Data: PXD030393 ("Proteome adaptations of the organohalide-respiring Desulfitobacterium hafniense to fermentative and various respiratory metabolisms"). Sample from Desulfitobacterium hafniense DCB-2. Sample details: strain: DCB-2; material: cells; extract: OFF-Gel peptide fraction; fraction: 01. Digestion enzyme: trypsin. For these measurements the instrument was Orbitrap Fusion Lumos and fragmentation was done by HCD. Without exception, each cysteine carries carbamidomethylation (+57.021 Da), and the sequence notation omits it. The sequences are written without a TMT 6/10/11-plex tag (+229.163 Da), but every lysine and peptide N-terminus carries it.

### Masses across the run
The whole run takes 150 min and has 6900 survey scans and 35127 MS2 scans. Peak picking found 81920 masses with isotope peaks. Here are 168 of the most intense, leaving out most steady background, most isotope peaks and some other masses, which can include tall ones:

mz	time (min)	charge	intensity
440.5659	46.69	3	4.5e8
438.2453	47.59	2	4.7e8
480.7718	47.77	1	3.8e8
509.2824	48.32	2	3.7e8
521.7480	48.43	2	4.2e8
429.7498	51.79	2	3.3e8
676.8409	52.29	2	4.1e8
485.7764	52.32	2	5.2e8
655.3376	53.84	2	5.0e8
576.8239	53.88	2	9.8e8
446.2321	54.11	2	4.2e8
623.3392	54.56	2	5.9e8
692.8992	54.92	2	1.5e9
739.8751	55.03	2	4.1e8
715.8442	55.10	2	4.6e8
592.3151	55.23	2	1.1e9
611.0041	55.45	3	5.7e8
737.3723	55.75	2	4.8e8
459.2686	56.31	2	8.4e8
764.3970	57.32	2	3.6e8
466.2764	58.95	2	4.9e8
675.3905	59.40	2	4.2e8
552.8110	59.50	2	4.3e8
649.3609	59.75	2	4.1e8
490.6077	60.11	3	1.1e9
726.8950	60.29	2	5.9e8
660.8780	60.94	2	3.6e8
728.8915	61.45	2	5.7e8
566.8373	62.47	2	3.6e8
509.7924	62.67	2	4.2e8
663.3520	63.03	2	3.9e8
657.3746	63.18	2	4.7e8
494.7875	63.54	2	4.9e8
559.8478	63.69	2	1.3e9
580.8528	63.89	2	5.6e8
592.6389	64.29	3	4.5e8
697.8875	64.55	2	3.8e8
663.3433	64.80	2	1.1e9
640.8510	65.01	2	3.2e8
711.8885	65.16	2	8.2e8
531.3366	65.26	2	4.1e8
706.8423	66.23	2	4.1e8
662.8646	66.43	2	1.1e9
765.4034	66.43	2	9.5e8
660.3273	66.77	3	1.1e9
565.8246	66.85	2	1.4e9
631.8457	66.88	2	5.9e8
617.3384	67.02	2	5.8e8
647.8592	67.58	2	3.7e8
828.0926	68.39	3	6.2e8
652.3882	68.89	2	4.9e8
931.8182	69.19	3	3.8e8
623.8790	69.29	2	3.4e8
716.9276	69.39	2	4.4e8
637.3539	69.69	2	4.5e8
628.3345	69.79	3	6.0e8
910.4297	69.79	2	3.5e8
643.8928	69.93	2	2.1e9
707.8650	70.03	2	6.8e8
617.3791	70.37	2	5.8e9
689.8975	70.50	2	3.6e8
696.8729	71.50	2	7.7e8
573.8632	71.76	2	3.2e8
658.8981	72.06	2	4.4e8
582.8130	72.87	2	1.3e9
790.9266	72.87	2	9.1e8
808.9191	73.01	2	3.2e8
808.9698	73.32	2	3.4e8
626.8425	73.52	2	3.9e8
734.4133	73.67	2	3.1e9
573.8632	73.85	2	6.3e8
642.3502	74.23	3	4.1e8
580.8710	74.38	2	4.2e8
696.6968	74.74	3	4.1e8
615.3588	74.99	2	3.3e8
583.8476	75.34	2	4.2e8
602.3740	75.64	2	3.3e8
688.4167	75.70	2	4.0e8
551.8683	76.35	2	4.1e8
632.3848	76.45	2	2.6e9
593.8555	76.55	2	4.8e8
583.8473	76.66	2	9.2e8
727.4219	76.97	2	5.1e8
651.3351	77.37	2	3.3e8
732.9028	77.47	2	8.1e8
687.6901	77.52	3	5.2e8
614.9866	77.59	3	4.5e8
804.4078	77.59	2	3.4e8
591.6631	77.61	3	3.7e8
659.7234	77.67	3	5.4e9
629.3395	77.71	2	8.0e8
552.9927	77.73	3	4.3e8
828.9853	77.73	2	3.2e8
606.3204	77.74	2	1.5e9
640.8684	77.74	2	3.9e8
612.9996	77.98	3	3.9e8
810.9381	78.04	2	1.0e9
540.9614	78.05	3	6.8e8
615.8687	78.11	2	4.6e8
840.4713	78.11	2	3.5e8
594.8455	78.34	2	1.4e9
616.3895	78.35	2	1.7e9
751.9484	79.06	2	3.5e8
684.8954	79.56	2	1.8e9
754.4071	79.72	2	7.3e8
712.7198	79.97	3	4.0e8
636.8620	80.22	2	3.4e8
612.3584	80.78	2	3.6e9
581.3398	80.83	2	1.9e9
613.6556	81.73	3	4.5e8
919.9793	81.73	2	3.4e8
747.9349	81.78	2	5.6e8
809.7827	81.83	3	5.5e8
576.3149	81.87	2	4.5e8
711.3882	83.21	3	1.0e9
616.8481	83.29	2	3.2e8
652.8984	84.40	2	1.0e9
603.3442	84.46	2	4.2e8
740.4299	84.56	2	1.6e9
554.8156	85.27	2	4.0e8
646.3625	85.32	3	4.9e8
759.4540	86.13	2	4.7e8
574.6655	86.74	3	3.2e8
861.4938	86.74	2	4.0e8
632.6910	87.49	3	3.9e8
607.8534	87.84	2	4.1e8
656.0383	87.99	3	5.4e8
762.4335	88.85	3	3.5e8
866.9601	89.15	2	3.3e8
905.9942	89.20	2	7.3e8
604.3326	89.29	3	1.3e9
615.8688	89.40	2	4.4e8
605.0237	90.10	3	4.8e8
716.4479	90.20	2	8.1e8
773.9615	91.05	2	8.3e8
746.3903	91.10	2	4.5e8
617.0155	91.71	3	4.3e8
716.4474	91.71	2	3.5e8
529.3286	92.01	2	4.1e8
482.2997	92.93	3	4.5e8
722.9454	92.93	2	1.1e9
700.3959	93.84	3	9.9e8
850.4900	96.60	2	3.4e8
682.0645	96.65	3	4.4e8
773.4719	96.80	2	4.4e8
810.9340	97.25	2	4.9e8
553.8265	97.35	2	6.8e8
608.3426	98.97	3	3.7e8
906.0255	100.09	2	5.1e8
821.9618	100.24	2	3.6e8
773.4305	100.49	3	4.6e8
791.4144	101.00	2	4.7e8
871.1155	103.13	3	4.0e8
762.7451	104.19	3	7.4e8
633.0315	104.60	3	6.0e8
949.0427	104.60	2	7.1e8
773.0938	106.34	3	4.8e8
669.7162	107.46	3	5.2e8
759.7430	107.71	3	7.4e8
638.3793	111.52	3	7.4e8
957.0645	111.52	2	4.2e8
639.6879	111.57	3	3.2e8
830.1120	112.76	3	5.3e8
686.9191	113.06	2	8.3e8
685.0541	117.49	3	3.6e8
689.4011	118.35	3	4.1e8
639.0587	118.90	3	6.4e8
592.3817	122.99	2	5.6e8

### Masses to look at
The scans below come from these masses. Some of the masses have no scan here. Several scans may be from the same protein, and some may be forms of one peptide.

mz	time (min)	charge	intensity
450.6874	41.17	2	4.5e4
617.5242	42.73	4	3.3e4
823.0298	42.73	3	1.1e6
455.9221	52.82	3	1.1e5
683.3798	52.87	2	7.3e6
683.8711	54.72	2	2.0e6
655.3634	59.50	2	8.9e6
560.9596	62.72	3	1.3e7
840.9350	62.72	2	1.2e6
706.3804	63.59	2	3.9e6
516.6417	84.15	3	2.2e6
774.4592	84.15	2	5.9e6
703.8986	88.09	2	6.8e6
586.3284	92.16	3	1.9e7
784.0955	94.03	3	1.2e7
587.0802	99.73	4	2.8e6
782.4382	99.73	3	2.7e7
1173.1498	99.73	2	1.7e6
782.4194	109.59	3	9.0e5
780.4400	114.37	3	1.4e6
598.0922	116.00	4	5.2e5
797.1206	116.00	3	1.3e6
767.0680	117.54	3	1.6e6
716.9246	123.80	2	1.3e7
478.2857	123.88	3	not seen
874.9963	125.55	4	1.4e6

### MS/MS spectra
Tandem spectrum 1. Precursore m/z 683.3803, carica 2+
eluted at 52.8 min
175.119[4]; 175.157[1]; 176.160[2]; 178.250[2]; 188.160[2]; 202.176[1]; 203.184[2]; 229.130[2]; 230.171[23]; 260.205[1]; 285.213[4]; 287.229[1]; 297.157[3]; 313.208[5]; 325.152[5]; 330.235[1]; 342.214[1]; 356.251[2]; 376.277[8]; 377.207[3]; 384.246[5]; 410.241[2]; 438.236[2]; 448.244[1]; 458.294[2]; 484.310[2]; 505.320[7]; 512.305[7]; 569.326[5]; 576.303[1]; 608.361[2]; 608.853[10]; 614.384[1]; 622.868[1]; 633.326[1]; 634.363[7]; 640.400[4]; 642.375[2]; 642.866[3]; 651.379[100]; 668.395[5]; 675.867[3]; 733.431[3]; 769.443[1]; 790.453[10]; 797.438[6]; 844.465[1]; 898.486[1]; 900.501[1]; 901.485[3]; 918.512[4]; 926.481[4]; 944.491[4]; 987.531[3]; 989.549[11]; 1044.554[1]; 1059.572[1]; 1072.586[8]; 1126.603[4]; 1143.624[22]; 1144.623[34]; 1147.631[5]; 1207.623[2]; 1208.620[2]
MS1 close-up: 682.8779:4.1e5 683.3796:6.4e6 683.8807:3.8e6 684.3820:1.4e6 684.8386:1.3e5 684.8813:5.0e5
Leading candidate: M(ox)AQGVEEK
Match confidence: confident
Explained peaks: cleaved tag = 230.17 | y1 = 376.28 | b1 = 377.21 | b2-CH4SO = 384.25 | b2 = 448.24 | y2 = 505.32 | b3-CH4SO = 512.31 | b4-CH4SO = 569.33 | b3 = 576.30 | b4 = 633.33 | y3 = 634.36 | prec-CH4SO²⁺ = 651.38 | b5-CH4SO = 668.40 | y4 = 733.43 | y5 = 790.45 | b6-CH4SO = 797.44 | y6-H2O = 900.50 | y6-NH3 = 901.49 | y6 = 918.51 | b7-CH4SO = 926.48 | y7 = 989.55

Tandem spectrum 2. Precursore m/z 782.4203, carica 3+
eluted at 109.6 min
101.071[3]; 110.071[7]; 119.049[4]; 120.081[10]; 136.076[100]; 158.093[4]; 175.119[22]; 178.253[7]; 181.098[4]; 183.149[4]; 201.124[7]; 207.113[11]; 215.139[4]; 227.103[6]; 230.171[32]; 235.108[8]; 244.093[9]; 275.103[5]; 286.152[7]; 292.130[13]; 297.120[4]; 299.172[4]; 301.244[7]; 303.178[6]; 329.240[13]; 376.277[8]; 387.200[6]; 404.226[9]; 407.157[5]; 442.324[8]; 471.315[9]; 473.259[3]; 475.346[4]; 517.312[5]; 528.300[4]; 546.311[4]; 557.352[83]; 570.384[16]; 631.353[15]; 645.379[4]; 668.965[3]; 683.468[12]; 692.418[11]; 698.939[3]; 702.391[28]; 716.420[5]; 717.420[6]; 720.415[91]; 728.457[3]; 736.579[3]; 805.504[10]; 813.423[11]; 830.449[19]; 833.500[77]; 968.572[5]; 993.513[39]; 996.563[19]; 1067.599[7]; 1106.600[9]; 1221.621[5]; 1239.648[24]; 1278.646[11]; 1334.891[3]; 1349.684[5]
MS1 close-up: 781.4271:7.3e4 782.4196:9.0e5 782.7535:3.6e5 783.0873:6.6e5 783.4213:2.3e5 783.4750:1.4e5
Leading candidate: VIDYIYAGDIYQANLTQR
Match confidence: confident
Explained peaks: imm Q = 101.07 | imm Y = 136.08 | y1-NH3 = 158.09 | y1 = 175.12 | int. YA-CO = 207.11 | int. LT = 215.14 | cleaved tag = 230.17 | int. YA = 235.11 | int. AGD = 244.09 | y2-NH3 = 286.15 | int. YQ = 292.13 | int. ANL = 299.17 | a1 = 301.24 | y2 = 303.18 | b1 = 329.24 | y3-NH3 = 387.20 | y3 = 404.23 | int. YAGD = 407.16 | b2 = 442.32 | y4 = 517.31 | b3 = 557.35 | y5 = 631.35 | a4 = 692.42 | y6 = 702.39 | b4 = 720.42 | a5 = 805.50 | y14²⁺ = 813.42 | y7 = 830.45 | b5 = 833.50 | a6 = 968.57 | y8 = 993.51 | b6 = 996.56 | b7 = 1067.60 | y9 = 1106.60 | y10 = 1221.62 | b9 = 1239.65 | y11 = 1278.65 | y12 = 1349.68

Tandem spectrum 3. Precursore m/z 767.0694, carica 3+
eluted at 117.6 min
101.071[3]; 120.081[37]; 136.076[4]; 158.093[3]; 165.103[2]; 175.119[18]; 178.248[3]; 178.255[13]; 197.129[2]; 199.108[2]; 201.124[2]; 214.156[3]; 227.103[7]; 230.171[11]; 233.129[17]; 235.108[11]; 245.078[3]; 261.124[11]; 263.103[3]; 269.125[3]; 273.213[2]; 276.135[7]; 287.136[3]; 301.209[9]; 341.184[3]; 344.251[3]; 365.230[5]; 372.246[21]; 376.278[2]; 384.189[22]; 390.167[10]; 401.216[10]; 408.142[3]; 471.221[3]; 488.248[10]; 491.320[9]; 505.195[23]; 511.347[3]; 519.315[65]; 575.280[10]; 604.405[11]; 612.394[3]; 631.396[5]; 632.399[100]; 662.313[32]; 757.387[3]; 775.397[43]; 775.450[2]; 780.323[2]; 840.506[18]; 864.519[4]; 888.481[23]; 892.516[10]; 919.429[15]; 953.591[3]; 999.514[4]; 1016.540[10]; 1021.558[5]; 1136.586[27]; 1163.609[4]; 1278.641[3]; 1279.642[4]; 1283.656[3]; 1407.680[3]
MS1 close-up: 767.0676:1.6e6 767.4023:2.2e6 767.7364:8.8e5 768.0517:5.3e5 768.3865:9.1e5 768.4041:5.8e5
Leading candidate: AAFLPYEDFQILSSSPER
Match confidence: confident
Explained peaks: imm Q = 101.07 | imm F = 120.08 | imm Y = 136.08 | y1-NH3 = 158.09 | y1 = 175.12 | int. PE-CO = 199.11 | int. LS = 201.12 | int. PE = 227.10 | cleaved tag = 230.17 | int. PY-CO = 233.13 | int. DF-CO = 235.11 | int. ED = 245.08 | int. PY = 261.12 | int. DF = 263.10 | a1 = 273.21 | int. FQ = 276.14 | y2-NH3 = 287.14 | b1 = 301.21 | a2 = 344.25 | b2 = 372.25 | y3-NH3 = 384.19 | int. PYE = 390.17 | y3 = 401.22 | int. YED = 408.14 | y4-NH3 = 471.22 | y4 = 488.25 | a3 = 491.32 | int. PYED = 505.20 | b3 = 519.32 | y5 = 575.28 | a4 = 604.41 | b4 = 632.40 | y6 = 662.31 | y7-H2O = 757.39 | y7 = 775.40 | int. PYEDFQ = 780.32 | a6 = 864.52 | y8 = 888.48 | b6 = 892.52 | y9-NH3 = 999.51 | y9 = 1016.54 | b7 = 1021.56 | b8 = 1136.59 | y10 = 1163.61 | y11 = 1278.64 | y11+i = 1279.64 | b9 = 1283.66 | y12 = 1407.68

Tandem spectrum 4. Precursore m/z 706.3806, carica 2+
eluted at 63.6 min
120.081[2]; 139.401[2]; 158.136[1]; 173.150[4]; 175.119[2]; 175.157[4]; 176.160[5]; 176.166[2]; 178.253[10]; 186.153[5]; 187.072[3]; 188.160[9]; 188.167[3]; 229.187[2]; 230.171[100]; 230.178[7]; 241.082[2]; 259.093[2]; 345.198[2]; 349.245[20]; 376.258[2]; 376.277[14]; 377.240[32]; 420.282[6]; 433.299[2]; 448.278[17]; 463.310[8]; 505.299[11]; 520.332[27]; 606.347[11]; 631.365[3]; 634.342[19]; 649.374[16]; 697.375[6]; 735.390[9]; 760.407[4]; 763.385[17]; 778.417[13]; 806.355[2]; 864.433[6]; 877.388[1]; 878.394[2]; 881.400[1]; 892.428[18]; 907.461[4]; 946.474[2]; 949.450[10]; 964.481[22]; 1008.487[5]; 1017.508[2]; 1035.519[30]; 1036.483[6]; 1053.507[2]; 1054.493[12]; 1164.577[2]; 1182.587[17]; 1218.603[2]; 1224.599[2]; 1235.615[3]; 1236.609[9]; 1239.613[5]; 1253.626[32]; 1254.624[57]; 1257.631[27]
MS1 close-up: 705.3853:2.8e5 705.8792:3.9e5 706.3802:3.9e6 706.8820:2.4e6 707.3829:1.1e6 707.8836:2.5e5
Leading candidate: FAGEEEGSK
Match confidence: confident
Explained peaks: imm F = 120.08 | int. GE = 187.07 | cleaved tag = 230.17 | int. EE-H2O = 241.08 | int. EE = 259.09 | a1 = 349.25 | y1 = 376.28 | b1 = 377.24 | a2 = 420.28 | b2 = 448.28 | y2 = 463.31 | b3 = 505.30 | y3 = 520.33 | a4 = 606.35 | y4-H2O = 631.37 | b4 = 634.34 | y4 = 649.37 | prec-H2O²⁺ = 697.38 | a5 = 735.39 | y5-H2O = 760.41 | b5 = 763.39 | y5 = 778.42 | a6 = 864.43 | b6 = 892.43 | y6 = 907.46 | y7-H2O = 946.47 | b7 = 949.45 | y7 = 964.48 | a8 = 1008.49 | y8-H2O = 1017.51 | y8 = 1035.52 | b8 = 1036.48

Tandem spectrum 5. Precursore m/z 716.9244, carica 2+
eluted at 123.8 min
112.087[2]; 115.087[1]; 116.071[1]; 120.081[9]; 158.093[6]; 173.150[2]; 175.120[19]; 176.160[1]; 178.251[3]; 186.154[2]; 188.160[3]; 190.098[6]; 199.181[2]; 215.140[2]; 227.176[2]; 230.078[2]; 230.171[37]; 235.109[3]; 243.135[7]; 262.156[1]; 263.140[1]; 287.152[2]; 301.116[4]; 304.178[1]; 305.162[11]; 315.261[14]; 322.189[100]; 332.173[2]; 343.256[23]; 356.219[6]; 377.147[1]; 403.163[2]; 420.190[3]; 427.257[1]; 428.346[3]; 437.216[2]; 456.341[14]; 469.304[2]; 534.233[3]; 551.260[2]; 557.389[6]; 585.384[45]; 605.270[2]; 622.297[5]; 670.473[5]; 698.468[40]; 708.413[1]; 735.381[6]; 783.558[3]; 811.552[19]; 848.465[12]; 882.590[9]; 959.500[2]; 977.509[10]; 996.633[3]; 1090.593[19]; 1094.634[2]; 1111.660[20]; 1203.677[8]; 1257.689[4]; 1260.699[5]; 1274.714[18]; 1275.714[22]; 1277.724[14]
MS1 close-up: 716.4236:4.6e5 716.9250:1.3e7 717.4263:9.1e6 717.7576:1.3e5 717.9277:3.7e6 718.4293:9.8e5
Leading candidate: LLELIANDFR
Match confidence: confident
Explained peaks: imm R-NH3 = 112.09 | imm F = 120.08 | y1-NH3 = 158.09 | y1 = 175.12 | int. LI-CO = 199.18 | int. LE-CO = 215.14 | int. LI = 227.18 | int. ND = 230.08 | cleaved tag = 230.17 | int. LE = 243.14 | int. AND = 301.12 | y2-H2O = 304.18 | y2-NH3 = 305.16 | a1 = 315.26 | y2 = 322.19 | b1 = 343.26 | int. LEL = 356.22 | int. NDF = 377.15 | y3-NH3 = 420.19 | int. ELIA = 427.26 | a2 = 428.35 | y3 = 437.22 | b2 = 456.34 | int. LELI = 469.30 | y4-NH3 = 534.23 | y4 = 551.26 | a3 = 557.39 | b3 = 585.38 | y5-NH3 = 605.27 | y5 = 622.30 | a4 = 670.47 | b4 = 698.47 | prec-NH3²⁺ = 708.41 | y6 = 735.38 | a5 = 783.56 | b5 = 811.55 | y7 = 848.47 | b6 = 882.59 | y8-H2O = 959.50 | y8 = 977.51 | b7 = 996.63 | y9 = 1090.59 | b8-NH3 = 1094.63 | b8 = 1111.66

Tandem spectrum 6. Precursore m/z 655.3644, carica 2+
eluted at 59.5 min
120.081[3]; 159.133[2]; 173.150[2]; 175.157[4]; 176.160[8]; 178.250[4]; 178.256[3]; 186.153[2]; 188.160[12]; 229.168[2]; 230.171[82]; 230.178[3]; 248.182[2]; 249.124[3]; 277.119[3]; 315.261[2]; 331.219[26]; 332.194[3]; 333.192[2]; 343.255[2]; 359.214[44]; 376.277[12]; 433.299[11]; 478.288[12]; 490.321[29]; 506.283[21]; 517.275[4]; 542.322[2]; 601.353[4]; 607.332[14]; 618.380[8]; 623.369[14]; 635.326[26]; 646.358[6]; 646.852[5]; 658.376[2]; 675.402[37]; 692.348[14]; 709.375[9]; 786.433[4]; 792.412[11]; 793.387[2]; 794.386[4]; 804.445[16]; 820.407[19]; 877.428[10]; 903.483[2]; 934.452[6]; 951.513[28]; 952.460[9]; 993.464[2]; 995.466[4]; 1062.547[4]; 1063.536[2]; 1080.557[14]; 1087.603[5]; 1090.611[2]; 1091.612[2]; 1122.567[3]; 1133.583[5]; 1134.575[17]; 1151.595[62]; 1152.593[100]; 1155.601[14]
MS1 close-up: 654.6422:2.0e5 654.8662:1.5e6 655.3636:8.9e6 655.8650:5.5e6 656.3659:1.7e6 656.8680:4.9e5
Leading candidate: EFEGQGGK
Match confidence: confident
Explained peaks: imm F = 120.08 | cleaved tag = 230.17 | int. FE-CO = 249.12 | int. FE = 277.12 | a1 = 331.22 | b1 = 359.21 | y1 = 376.28 | y2 = 433.30 | a2 = 478.29 | y3 = 490.32 | b2 = 506.28 | y4-NH3 = 601.35 | a3 = 607.33 | y4 = 618.38 | b3 = 635.33 | prec-H2O²⁺ = 646.36 | prec-NH3²⁺ = 646.85 | y5-NH3 = 658.38 | y5 = 675.40 | b4 = 692.35 | y6-H2O = 786.43 | a5 = 792.41 | y6 = 804.45 | b5 = 820.41 | b6 = 877.43 | b7 = 934.45 | y7 = 951.51

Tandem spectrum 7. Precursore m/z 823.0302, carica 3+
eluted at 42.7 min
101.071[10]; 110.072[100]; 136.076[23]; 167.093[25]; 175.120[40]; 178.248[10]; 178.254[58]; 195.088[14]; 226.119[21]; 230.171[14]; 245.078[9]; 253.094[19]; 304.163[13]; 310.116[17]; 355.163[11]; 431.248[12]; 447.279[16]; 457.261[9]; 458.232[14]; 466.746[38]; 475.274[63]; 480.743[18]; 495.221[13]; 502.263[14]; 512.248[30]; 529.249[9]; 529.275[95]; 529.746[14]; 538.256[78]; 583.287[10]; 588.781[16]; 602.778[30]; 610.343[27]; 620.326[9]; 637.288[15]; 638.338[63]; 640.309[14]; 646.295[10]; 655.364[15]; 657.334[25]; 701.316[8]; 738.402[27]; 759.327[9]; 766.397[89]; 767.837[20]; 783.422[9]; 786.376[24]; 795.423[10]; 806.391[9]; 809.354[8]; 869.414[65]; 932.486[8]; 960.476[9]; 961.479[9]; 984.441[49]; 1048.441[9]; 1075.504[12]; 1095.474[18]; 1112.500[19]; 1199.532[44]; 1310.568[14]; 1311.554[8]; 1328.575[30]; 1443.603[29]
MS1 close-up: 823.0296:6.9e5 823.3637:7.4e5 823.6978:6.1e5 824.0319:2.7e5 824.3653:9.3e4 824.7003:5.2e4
Leading candidate: SGTYQGHDESQDM(ox)EQPQER
Match confidence: confident
Explained peaks: imm Q = 101.07 | imm H = 110.07 | imm Y = 136.08 | int. GH-CO = 167.09 | y1 = 175.12 | int. GH = 195.09 | int. QP = 226.12 | cleaved tag = 230.17 | int. DE = 245.08 | int. HD = 253.09 | y2 = 304.16 | int. GHD = 310.12 | int. EQP = 355.16 | a3 = 447.28 | b3-H2O = 457.26 | b3 = 475.27 | b7²⁺ = 480.74 | y4-NH3 = 512.25 | b8-H2O²⁺ = 529.25 | y4 = 529.28 | b8-NH3²⁺ = 529.75 | b8²⁺ = 538.26 | b9²⁺ = 602.78 | a4 = 610.34 | b4-H2O = 620.33 | b10-H2O²⁺ = 637.29 | b4 = 638.34 | y5-NH3 = 640.31 | b10²⁺ = 646.30 | y5 = 657.33 | b11-H2O²⁺ = 701.32 | a5 = 738.40 | b12-NH3²⁺ = 759.33 | b5 = 766.40 | b12²⁺ = 767.84 | y6 = 786.38 | b6-NH3 = 806.39 | y7-CH4SO = 869.41 | a7 = 932.49 | b7 = 960.48 | b7+i = 961.48 | y8-CH4SO = 984.44 | y8 = 1048.44 | b8 = 1075.50 | y9-CH4SO = 1112.50 | y10-CH4SO = 1199.53 | y11-CH4SO = 1328.58 | y12-CH4SO = 1443.60

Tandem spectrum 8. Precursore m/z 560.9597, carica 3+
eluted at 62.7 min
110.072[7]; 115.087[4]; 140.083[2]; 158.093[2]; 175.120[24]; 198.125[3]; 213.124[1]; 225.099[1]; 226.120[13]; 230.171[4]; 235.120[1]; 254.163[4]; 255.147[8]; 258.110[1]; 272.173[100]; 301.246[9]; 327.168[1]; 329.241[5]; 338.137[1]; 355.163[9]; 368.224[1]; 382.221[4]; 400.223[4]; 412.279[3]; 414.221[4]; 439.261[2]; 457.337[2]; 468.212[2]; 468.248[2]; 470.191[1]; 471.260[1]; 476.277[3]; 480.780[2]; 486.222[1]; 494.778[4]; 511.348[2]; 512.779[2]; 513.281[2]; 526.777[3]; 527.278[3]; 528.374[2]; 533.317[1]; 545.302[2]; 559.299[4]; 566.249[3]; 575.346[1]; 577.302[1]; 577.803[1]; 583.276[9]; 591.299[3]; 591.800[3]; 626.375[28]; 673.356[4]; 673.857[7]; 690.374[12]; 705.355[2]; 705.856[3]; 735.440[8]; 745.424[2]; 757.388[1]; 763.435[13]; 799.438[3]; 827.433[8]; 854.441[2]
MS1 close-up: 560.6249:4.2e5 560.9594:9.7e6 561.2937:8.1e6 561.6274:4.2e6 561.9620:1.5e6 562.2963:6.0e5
Leading candidate: VM(ox)VDHPQEIDPR
Match confidence: confident
Explained peaks: imm H = 110.07 | y1-NH3 = 158.09 | y1 = 175.12 | int. PQ-CO = 198.13 | int. PQ = 226.12 | cleaved tag = 230.17 | int. HP = 235.12 | y2-H2O = 254.16 | y2-NH3 = 255.15 | int. QE = 258.11 | y2 = 272.17 | a1 = 301.25 | b1 = 329.24 | int. PQE = 355.16 | b2-CH4SO = 412.28 | b5²⁺ = 414.22 | int. PQEI = 468.25 | b2 = 476.28 | int. QEID = 486.22 | b3-CH4SO = 511.35 | b7²⁺ = 526.78 | b7²⁺+i = 527.28 | b3 = 575.35 | int. PQEID = 583.28 | b8²⁺ = 591.30 | b8²⁺+i = 591.80 | b4-CH4SO = 626.38 | b4 = 690.37 | b10²⁺ = 705.36 | y6 = 757.39 | b5-CH4SO = 763.44 | a5 = 799.44 | b5 = 827.43 | y7 = 854.44

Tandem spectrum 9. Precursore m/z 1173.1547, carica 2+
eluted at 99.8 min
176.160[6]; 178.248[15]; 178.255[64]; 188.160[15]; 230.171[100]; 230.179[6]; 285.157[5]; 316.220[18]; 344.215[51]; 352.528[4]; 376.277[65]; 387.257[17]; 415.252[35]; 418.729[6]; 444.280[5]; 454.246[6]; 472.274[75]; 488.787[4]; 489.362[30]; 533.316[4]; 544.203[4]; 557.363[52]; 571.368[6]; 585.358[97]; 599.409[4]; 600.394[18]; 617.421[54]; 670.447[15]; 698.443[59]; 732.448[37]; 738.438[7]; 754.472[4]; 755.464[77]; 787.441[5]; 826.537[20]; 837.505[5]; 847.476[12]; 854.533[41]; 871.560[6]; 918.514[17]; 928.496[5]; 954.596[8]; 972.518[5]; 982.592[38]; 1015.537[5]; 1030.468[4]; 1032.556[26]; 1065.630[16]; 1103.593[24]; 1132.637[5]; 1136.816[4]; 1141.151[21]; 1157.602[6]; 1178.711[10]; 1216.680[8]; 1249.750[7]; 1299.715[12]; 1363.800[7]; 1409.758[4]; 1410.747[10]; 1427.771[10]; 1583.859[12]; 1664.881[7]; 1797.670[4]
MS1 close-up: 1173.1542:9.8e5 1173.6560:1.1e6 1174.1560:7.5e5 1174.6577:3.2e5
Leading candidate: NAGLLGVQM(ox)LANADDQLK
Match confidence: confident
Explained peaks: cleaved tag = 230.17 | int. GVQ = 285.16 | a1 = 316.22 | b1 = 344.22 | y1 = 376.28 | a2 = 387.26 | b2 = 415.25 | a3 = 444.28 | b3 = 472.27 | y2 = 489.36 | a4 = 557.36 | b4 = 585.36 | y3-H2O = 599.41 | y3-NH3 = 600.39 | y3 = 617.42 | a5 = 670.45 | b5 = 698.44 | y4 = 732.45 | b6-NH3 = 738.44 | b6 = 755.46 | a7 = 826.54 | b7-NH3 = 837.51 | y5 = 847.48 | b7 = 854.53 | y6 = 918.51 | a8 = 954.60 | b8 = 982.59 | y7-NH3 = 1015.54 | y7 = 1032.56 | b9-CH4SO = 1065.63 | y8 = 1103.59 | prec-CH4SO²⁺ = 1141.15 | b10-CH4SO = 1178.71 | y9 = 1216.68 | b11-CH4SO = 1249.75 | y10-CH4SO = 1299.72 | b12-CH4SO = 1363.80 | y11-CH4SO = 1427.77 | y13-CH4SO = 1583.86 | b15-CH4SO = 1664.88

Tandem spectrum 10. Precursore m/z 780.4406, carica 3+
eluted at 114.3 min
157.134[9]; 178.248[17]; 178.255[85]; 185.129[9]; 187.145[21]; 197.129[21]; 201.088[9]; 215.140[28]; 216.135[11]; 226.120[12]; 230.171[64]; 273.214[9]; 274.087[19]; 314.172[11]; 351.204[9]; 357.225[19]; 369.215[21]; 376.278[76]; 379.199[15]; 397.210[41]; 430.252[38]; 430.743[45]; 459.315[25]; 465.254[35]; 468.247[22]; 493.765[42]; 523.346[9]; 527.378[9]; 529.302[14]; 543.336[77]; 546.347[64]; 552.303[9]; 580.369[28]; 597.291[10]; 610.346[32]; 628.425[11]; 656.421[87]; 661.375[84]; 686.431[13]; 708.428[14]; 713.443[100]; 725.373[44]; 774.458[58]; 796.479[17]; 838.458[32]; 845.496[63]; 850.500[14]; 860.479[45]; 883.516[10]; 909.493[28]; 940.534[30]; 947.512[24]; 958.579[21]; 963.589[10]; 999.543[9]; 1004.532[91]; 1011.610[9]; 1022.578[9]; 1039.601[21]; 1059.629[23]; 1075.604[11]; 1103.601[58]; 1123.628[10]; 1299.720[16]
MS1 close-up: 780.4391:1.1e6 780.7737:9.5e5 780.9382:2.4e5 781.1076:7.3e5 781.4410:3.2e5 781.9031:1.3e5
Leading candidate: AEILGM(ox)SGVLTLAIDSM(ox)K
Match confidence: confident
Explained peaks: int. LA-CO = 157.13 | int. LA = 185.13 | int. LT-CO = 187.15 | int. LT-H2O = 197.13 | int. LT = 215.14 | cleaved tag = 230.17 | a1 = 273.21 | y1 = 376.28 | b2 = 430.25 | y2-CH4SO = 459.32 | b3 = 543.34 | y3-CH4SO = 546.35 | y3 = 610.35 | a4 = 628.43 | b4 = 656.42 | y4-CH4SO = 661.38 | b5 = 713.44 | y4 = 725.37 | y5-CH4SO = 774.46 | b6-CH4SO = 796.48 | y5 = 838.46 | y6-CH4SO = 845.50 | b6 = 860.48 | b7-CH4SO = 883.52 | y6 = 909.49 | b8-CH4SO = 940.53 | b7 = 947.51 | y7-CH4SO = 958.58 | b8 = 1004.53 | y7 = 1022.58 | b9-CH4SO = 1039.60 | y8-CH4SO = 1059.63 | a9 = 1075.60 | b9 = 1103.60 | y8 = 1123.63 | b11-H2O = 1299.72

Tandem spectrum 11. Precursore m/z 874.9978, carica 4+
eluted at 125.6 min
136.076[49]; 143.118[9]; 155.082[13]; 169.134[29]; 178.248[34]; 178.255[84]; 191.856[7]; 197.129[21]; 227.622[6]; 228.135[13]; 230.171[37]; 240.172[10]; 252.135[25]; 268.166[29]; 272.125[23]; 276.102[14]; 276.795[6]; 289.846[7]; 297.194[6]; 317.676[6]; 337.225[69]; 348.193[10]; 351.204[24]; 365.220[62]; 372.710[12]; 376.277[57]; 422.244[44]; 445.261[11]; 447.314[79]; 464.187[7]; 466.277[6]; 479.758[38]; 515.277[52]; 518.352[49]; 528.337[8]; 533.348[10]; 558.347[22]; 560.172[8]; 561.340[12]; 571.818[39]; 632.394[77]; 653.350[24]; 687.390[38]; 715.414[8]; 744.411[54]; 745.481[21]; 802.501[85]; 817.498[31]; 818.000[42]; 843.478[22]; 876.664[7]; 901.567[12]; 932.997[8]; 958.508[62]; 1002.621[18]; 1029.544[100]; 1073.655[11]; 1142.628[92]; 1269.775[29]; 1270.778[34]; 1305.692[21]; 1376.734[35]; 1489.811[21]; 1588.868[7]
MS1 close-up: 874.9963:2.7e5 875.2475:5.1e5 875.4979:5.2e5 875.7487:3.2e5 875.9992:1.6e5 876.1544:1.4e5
Leading candidate: SGALEGVDALYAIVQM(ox)PPGIPVATVGINAAK
Match confidence: confident
Explained peaks: imm Y = 136.08 | int. PG = 155.08 | int. PV-CO = 169.13 | int. PV = 197.13 | int. VQ = 228.14 | cleaved tag = 230.17 | int. PPG = 252.14 | int. PGI = 268.17 | int. GVD = 272.13 | int. QM(ox) = 276.10 | int. ALY = 348.19 | int. PPGI = 365.22 | y1 = 376.28 | b3 = 445.26 | y2 = 447.31 | y3 = 518.35 | b4 = 558.35 | int. PPGIPV = 561.34 | y4 = 632.39 | b5 = 687.39 | b6 = 744.41 | y5 = 745.48 | y6 = 802.50 | y15²⁺ = 817.50 | y15²⁺+i = 818.00 | b7 = 843.48 | y7 = 901.57 | b8 = 958.51 | y8 = 1002.62 | b9 = 1029.54 | y9 = 1073.66 | b10 = 1142.63 | y11 = 1269.78 | y11+i = 1270.78 | b11 = 1305.69 | b12 = 1376.73 | b13 = 1489.81

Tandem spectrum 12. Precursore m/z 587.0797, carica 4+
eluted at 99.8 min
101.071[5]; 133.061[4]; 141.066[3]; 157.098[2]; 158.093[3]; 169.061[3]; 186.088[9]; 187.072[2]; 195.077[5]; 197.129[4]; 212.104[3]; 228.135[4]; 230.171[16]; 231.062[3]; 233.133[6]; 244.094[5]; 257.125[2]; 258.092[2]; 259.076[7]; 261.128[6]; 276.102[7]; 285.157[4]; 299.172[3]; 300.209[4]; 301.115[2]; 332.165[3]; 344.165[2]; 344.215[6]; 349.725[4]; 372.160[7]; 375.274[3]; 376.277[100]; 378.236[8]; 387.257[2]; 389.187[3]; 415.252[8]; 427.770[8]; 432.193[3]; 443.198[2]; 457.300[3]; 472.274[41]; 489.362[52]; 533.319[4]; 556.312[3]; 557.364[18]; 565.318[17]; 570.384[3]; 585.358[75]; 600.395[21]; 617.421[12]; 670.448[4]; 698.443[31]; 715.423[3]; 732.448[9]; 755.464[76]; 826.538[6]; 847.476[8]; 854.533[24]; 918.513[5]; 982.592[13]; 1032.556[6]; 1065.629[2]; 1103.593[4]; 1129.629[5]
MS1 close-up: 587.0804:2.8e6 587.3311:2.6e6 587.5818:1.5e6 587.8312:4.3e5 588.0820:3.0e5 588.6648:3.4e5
Same neutral mass as scan 9, in a different charge state and at about the same time. The peaks in common include scan 9's y1, y2, y3, y4, y5, y6, y7 and y8.
Leading candidate: NAGLLGVQM(ox)LANADDQLK
Match confidence: confident
Explained peaks: imm Q = 101.07 | int. GV = 157.10 | int. AN-CO = 158.09 | int. AN = 186.09 | int. AD = 187.07 | int. VQ = 228.14 | cleaved tag = 230.17 | int. DD = 231.06 | int. M(ox)L-CO = 233.13 | int. DQ = 244.09 | int. ANA = 257.13 | int. M(ox)L = 261.13 | int. QM(ox) = 276.10 | int. GVQ = 285.16 | int. LAN = 299.17 | int. NAD = 301.12 | int. M(ox)LA = 332.17 | b1 = 344.22 | y1 = 376.28 | a2 = 387.26 | int. QM(ox)L = 389.19 | b2 = 415.25 | int. GVQM(ox) = 432.19 | b3 = 472.27 | y2 = 489.36 | a4 = 557.36 | b4 = 585.36 | y3-NH3 = 600.40 | y3 = 617.42 | a5 = 670.45 | b5 = 698.44 | y4-NH3 = 715.42 | y4 = 732.45 | b6 = 755.46 | a7 = 826.54 | y5 = 847.48 | b7 = 854.53 | y6 = 918.51 | b8 = 982.59 | y7 = 1032.56 | b9-CH4SO = 1065.63 | y8 = 1103.59 | b9 = 1129.63

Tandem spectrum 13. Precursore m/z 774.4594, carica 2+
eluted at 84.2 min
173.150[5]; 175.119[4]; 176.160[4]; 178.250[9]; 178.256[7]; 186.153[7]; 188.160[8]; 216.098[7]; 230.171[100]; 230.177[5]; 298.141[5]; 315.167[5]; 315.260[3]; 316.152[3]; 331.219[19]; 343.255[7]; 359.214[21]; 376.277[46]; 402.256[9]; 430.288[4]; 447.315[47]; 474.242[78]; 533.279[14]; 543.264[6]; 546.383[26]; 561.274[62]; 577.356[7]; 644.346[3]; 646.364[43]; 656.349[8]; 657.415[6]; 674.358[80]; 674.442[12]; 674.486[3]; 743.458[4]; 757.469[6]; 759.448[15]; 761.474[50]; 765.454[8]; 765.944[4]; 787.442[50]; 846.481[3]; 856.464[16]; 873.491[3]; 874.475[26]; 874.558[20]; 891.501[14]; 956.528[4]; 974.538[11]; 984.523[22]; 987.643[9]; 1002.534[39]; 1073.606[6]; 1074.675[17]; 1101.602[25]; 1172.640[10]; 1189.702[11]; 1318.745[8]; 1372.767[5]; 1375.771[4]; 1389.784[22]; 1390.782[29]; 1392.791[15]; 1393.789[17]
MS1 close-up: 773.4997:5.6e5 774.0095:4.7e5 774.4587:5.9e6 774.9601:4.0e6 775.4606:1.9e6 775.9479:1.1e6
Leading candidate: EDSLISQVAK
Match confidence: confident
Explained peaks: int. SQ = 216.10 | cleaved tag = 230.17 | int. DSL-H2O = 298.14 | int. SQV = 315.17 | int. DSL = 316.15 | a1 = 331.22 | b1 = 359.21 | y1 = 376.28 | y2-NH3 = 430.29 | y2 = 447.32 | b2 = 474.24 | a3 = 533.28 | b3-H2O = 543.26 | y3 = 546.38 | b3 = 561.27 | a4 = 646.36 | b4-H2O = 656.35 | y4-NH3 = 657.42 | b4 = 674.36 | y4 = 674.44 | y5-H2O = 743.46 | a5 = 759.45 | y5 = 761.47 | prec-H2O²⁺ = 765.45 | prec-NH3²⁺ = 765.94 | b5 = 787.44 | a6 = 846.48 | b6-H2O = 856.46 | b6 = 874.48 | y6 = 874.56 | a7 = 974.54 | b7-H2O = 984.52 | y7 = 987.64 | b7 = 1002.53 | a8 = 1073.61 | y8 = 1074.68 | b8 = 1101.60 | b9 = 1172.64 | y9 = 1189.70

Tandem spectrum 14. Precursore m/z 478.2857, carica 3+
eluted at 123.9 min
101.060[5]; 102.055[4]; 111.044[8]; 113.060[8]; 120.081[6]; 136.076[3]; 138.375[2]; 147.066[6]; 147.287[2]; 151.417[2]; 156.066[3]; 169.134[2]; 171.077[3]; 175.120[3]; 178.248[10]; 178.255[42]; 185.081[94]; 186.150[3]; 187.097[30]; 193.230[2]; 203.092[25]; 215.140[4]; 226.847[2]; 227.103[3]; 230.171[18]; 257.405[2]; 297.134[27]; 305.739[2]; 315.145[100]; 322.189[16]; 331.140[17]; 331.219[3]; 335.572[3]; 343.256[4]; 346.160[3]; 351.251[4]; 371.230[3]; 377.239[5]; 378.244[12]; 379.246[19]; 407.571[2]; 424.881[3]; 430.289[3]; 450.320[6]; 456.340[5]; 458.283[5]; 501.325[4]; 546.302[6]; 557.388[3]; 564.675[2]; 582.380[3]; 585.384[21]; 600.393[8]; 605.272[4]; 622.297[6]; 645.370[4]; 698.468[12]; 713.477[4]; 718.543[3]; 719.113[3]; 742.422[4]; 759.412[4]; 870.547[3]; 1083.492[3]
Same neutral mass as scan 5, in a different charge state and at about the same time. Recurring here: that scan's b1, b2, b3, b4, y1, y2 and y5.
Leading candidate: LLELIANDFR
Match confidence: fairly confident
Explained peaks: imm E = 102.06 | imm F = 120.08 | y1 = 175.12 | cleaved tag = 230.17 | y2 = 322.19 | b1 = 343.26 | b2 = 456.34 | a3 = 557.39 | b3 = 585.38 | y5-NH3 = 605.27 | y5 = 622.30 | b4 = 698.47

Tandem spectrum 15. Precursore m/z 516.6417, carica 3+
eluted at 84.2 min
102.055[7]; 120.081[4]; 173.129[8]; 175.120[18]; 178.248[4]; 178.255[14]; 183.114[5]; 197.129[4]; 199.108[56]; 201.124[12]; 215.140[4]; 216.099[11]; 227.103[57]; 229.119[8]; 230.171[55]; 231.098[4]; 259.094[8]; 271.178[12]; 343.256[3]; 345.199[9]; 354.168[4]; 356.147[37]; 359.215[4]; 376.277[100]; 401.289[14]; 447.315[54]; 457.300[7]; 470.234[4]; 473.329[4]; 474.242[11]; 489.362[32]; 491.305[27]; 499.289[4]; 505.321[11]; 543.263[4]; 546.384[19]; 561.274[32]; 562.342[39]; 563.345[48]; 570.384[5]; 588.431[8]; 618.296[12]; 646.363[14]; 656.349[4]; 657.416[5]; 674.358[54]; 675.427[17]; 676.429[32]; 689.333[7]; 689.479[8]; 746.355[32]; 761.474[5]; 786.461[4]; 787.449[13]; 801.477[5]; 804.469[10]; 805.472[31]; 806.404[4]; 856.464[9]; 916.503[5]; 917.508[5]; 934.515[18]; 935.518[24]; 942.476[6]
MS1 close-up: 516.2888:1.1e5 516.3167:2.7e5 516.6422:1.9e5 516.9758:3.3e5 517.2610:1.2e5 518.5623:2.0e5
The same neutral mass as scan 13, in a different charge state and at about the same time. Shared peaks include that scan's b2, b3, b4, b5, y1, y2, y3 and y5.
Leading candidate: EDSLISQVAK
Match confidence: confident
Explained peaks: imm E = 102.06 | cleaved tag = 230.17 | b1 = 359.22 | y1 = 376.28 | y2 = 447.32 | b2 = 474.24 | b3-H2O = 543.26 | y3 = 546.38 | b3 = 561.27 | a4 = 646.36 | b4-H2O = 656.35 | y4-NH3 = 657.42 | b4 = 674.36 | y5 = 761.47 | b5 = 787.45 | b6-H2O = 856.46

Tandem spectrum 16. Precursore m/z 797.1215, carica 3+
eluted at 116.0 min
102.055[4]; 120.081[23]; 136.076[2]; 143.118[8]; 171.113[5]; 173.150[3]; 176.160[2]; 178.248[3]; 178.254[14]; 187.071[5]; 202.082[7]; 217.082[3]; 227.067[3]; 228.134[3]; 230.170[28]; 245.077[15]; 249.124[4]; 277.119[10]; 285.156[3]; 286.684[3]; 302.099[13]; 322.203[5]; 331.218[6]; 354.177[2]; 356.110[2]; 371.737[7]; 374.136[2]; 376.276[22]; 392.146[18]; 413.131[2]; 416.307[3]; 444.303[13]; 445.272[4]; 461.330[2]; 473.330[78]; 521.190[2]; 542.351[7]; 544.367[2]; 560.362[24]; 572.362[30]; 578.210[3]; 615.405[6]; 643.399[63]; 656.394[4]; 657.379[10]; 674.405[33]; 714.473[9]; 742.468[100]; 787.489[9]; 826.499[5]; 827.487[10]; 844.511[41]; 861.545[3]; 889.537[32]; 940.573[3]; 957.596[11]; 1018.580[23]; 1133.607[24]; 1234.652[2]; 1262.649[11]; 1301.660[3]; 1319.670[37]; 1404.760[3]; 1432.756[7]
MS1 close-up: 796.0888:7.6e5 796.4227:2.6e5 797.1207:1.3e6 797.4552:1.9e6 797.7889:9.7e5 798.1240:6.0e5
Leading candidate: TLQAVFEDEGLIGLNSPK
Match confidence: confident
Explained peaks: imm E = 102.06 | imm F = 120.08 | int. AV-CO = 143.12 | int. AV = 171.11 | int. EG = 187.07 | int. NS = 202.08 | int. ED-CO = 217.08 | int. ED-H2O = 227.07 | int. LN = 228.13 | cleaved tag = 230.17 | int. ED = 245.08 | int. FE-CO = 249.12 | int. FE = 277.12 | int. GLN = 285.16 | int. DEG = 302.10 | b1 = 331.22 | int. FED-H2O = 374.14 | y1 = 376.28 | int. FED = 392.15 | a2 = 416.31 | b2 = 444.30 | y2 = 473.33 | int. FEDE = 521.19 | y3-H2O = 542.35 | a3 = 544.37 | y3 = 560.36 | b3 = 572.36 | a4 = 615.41 | b4 = 643.40 | y4-H2O = 656.39 | y4-NH3 = 657.38 | y4 = 674.41 | a5 = 714.47 | b5 = 742.47 | y5 = 787.49 | y6-H2O = 826.50 | y6-NH3 = 827.49 | y6 = 844.51 | a6 = 861.55 | b6 = 889.54 | y7-NH3 = 940.57 | y7 = 957.60 | b7 = 1018.58 | b8 = 1133.61 | a9 = 1234.65 | b9 = 1262.65 | b10-H2O = 1301.66 | b10 = 1319.67 | a11 = 1404.76 | b11 = 1432.76

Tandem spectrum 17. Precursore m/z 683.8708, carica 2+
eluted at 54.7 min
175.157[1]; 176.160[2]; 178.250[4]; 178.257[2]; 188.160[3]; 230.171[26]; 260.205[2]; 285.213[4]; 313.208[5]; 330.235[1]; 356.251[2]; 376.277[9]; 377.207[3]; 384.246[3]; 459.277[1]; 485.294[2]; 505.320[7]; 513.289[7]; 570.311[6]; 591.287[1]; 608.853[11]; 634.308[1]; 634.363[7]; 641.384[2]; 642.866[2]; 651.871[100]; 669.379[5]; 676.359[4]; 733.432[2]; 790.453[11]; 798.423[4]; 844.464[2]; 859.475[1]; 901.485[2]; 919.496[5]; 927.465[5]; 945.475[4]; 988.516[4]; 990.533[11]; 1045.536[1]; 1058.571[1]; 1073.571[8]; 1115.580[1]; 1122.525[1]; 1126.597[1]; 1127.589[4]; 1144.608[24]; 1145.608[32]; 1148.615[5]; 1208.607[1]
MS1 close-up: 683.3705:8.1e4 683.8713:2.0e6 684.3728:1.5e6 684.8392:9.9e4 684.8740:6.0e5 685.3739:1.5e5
Against scan 1, this peptide measures about 0.98 Da heavier. The peaks in common include that scan's b1, y1, y2, y3, y4 and y5. Moved by the same mass: scan 1's b4 to 634.31, y6 to 919.50, y7 to 990.53.
Leading candidate: M(ox)AQ(deam)GVEEK
Match confidence: confident
Explained peaks: cleaved tag = 230.17 | y1 = 376.28 | b1 = 377.21 | b2-CH4SO = 384.25 | y2 = 505.32 | b3-CH4SO = 513.29 | b4-CH4SO = 570.31 | b4 = 634.31 | y3 = 634.36 | prec-CH4SO²⁺ = 651.87 | b5-CH4SO = 669.38 | y4 = 733.43 | y5 = 790.45 | b6-CH4SO = 798.42 | y6-H2O = 901.49 | y6 = 919.50 | b7-CH4SO = 927.47 | y7 = 990.53

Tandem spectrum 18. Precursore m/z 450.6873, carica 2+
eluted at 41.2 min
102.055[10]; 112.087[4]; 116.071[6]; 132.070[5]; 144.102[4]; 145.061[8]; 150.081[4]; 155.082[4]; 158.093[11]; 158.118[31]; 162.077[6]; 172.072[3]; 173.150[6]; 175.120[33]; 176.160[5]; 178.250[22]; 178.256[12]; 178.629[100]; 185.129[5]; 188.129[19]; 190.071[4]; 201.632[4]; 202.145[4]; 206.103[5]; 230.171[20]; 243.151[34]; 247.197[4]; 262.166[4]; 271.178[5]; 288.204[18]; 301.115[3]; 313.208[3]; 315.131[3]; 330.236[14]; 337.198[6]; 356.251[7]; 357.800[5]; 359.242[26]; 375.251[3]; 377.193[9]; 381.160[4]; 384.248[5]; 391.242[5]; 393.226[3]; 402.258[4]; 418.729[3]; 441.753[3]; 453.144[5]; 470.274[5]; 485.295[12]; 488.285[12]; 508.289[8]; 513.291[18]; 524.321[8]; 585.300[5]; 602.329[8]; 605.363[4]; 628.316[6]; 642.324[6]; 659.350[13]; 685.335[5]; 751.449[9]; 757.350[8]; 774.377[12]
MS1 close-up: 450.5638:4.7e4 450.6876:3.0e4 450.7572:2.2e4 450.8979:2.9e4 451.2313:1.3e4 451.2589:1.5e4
Leading candidate: none found

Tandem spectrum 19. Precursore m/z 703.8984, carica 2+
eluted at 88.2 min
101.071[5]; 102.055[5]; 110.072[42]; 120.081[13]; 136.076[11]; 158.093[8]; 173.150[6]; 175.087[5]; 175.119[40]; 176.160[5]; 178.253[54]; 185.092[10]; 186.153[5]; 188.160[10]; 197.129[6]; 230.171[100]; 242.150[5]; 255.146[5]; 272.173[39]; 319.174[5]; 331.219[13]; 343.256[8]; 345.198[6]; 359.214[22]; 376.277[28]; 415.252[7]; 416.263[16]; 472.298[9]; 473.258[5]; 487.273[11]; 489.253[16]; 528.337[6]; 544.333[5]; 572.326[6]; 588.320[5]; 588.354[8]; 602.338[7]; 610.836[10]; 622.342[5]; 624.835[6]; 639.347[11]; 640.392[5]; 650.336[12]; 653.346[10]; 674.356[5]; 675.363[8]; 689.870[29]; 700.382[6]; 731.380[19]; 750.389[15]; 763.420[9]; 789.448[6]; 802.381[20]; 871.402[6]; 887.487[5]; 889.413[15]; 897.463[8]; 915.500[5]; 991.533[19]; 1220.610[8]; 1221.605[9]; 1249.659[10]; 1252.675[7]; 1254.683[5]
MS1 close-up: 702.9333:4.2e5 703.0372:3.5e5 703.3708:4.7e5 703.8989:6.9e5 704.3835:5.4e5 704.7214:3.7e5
Leading candidate: EQYLLDLQR
Match confidence: confident
Explained peaks: imm Q = 101.07 | imm E = 102.06 | imm Y = 136.08 | y1-NH3 = 158.09 | y1 = 175.12 | cleaved tag = 230.17 | a1 = 331.22 | b1 = 359.21 | y3 = 416.26 | b2 = 487.27 | a3 = 622.34 | b3 = 650.34 | b4 = 763.42 | b6 = 991.53

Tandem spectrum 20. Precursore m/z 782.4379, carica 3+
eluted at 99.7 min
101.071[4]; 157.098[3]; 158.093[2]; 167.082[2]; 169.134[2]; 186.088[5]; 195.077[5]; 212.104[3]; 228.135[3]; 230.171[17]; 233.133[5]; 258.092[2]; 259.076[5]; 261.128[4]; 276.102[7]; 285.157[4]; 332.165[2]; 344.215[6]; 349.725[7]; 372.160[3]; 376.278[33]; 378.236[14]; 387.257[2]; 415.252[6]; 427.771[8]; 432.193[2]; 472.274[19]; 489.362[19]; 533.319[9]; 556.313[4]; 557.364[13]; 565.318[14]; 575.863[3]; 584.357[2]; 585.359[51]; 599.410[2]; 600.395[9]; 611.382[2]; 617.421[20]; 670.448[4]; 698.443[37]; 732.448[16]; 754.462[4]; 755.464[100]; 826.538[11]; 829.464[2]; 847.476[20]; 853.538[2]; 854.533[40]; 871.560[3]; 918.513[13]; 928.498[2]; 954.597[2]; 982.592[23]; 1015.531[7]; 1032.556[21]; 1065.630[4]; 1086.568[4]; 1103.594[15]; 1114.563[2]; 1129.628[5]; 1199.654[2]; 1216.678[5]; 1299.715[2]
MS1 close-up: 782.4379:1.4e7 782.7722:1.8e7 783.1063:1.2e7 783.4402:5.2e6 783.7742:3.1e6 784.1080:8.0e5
Same neutral mass as scan 12, at another charge and at about the same time. Recurring here: that scan's y1, y2, y3, y4, y5, y6, y7 and y8.
Leading candidate: NAGLLGVQM(ox)LANADDQLK
Match confidence: confident
Explained peaks: imm Q = 101.07 | int. GV = 157.10 | int. AN-CO = 158.09 | int. AN = 186.09 | int. VQ = 228.14 | cleaved tag = 230.17 | int. M(ox)L-CO = 233.13 | int. M(ox)L = 261.13 | int. QM(ox) = 276.10 | int. GVQ = 285.16 | int. M(ox)LA = 332.17 | b1 = 344.22 | y1 = 376.28 | a2 = 387.26 | b2 = 415.25 | int. GVQM(ox) = 432.19 | b3 = 472.27 | y2 = 489.36 | a4 = 557.36 | b4 = 585.36 | y3-H2O = 599.41 | y3-NH3 = 600.40 | y3 = 617.42 | a5 = 670.45 | b5 = 698.44 | y4 = 732.45 | b6 = 755.46 | a7 = 826.54 | y5-H2O = 829.46 | y5 = 847.48 | b7 = 854.53 | y6 = 918.51 | a8 = 954.60 | b8 = 982.59 | y7-NH3 = 1015.53 | y7 = 1032.56 | b9-CH4SO = 1065.63 | y8-NH3 = 1086.57 | y8 = 1103.59 | b9 = 1129.63 | y9-NH3 = 1199.65 | y9 = 1216.68 | y10-CH4SO = 1299.72

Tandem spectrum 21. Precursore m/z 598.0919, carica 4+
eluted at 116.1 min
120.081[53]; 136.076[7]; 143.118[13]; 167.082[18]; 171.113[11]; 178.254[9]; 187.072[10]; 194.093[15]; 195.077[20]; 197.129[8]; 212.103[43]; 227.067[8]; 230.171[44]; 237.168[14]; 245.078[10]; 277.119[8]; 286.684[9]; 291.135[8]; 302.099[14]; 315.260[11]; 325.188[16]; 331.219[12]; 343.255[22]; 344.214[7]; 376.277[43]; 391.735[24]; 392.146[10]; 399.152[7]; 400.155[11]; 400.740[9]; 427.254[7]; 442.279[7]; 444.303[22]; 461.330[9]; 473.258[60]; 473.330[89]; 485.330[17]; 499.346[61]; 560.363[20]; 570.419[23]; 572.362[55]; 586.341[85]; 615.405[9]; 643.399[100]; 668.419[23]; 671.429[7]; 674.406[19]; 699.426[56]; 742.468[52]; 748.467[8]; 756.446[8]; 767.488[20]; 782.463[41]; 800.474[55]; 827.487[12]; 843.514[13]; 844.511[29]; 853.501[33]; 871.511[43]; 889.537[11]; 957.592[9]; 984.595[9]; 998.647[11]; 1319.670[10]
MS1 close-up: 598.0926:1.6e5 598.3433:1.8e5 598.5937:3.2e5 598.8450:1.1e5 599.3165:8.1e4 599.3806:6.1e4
Same neutral mass as scan 16, in a different charge state and at about the same time. The peaks in common include that scan's b6, b10, y1, y2, y3, y4, y6 and y7.
Leading candidate: TLQAVFEDEGLIGLNSPK
Match confidence: confident
Explained peaks: imm F = 120.08 | cleaved tag = 230.17 | y2²⁺ = 237.17 | int. DEG = 302.10 | b1 = 331.22 | y1 = 376.28 | int. FED = 392.15 | b2 = 444.30 | y2 = 473.33 | y3 = 560.36 | b3 = 572.36 | a4 = 615.41 | b4 = 643.40 | y4 = 674.41 | b5 = 742.47 | y6-NH3 = 827.49 | y6 = 844.51 | b6 = 889.54 | y7 = 957.59 | b10 = 1319.67

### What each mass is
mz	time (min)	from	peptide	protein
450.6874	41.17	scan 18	unassigned	-
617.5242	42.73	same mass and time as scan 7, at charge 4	SGTYQGHDESQDM(ox)EQPQER	aminodeoxychorismate synthase (B8FVP6)
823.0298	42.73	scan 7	SGTYQGHDESQDM(ox)EQPQER	aminodeoxychorismate synthase (B8FVP6)
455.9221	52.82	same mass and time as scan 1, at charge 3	M(ox)AQGVEEK	purE
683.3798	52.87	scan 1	M(ox)AQGVEEK	purE
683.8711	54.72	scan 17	M(ox)AQ(deam)GVEEK	purE
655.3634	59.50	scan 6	EFEGQGGK	purE
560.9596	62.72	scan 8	VM(ox)VDHPQEIDPR	Fructose-1,6-bisphosphate aldolase, class II (B8FZ82)
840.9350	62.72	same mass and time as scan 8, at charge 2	VM(ox)VDHPQEIDPR	Fructose-1,6-bisphosphate aldolase, class II (B8FZ82)
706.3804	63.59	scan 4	FAGEEEGSK	aminodeoxychorismate synthase (B8FVP6)
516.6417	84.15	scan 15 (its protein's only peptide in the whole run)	EDSLISQVAK	Na+/solute symporter (B8FP52) (rests on one peptide)
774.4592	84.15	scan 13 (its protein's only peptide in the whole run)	EDSLISQVAK	Na+/solute symporter (B8FP52) (rests on one peptide)
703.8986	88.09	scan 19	EQYLLDLQR	aminodeoxychorismate synthase (B8FVP6)
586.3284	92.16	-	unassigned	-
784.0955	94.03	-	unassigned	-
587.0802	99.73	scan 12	NAGLLGVQM(ox)LANADDQLK	purE
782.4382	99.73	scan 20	NAGLLGVQM(ox)LANADDQLK	purE
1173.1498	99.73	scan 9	NAGLLGVQM(ox)LANADDQLK	purE
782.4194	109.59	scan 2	VIDYIYAGDIYQANLTQR	aminodeoxychorismate synthase (B8FVP6)
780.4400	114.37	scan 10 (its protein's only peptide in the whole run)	AEILGM(ox)SGVLTLAIDSM(ox)K	Cobalamin B12-binding domain protein (B8FSB4) (rests on one peptide)
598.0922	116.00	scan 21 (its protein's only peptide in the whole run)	TLQAVFEDEGLIGLNSPK	Nucleotidyltransferase substrate binding protein, HI0074 family (B8G1P2) (rests on one peptide)
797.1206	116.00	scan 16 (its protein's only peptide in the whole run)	TLQAVFEDEGLIGLNSPK	Nucleotidyltransferase substrate binding protein, HI0074 family (B8G1P2) (rests on one peptide)
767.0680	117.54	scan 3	AAFLPYEDFQILSSSPER	aminodeoxychorismate synthase (B8FVP6)
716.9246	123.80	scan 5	LLELIANDFR	Transcriptional regulator, AsnC family (B8FTJ8)
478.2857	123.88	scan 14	LLELIANDFR	Transcriptional regulator, AsnC family (B8FTJ8)
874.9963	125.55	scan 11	SGALEGVDALYAIVQM(ox)PPGIPVATVGINAAK	purE

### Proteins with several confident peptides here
- Scans 1, 6, 9, 11, 12, 17 and 20: 4 peptides of N5-carboxyaminoimidazole ribonucleotide mutase (purE, B8FNZ9). These scans cover residues 51-58, 89-137 and 147-154 of its 164 residues.
- Scans 2, 3, 4, 7 and 19: 5 peptides of aminodeoxychorismate synthase (Dhaf_4443, B8FVP6). These scans cover residues 266-274, 428-446, 454-480 and 505-522 of its 721 residues.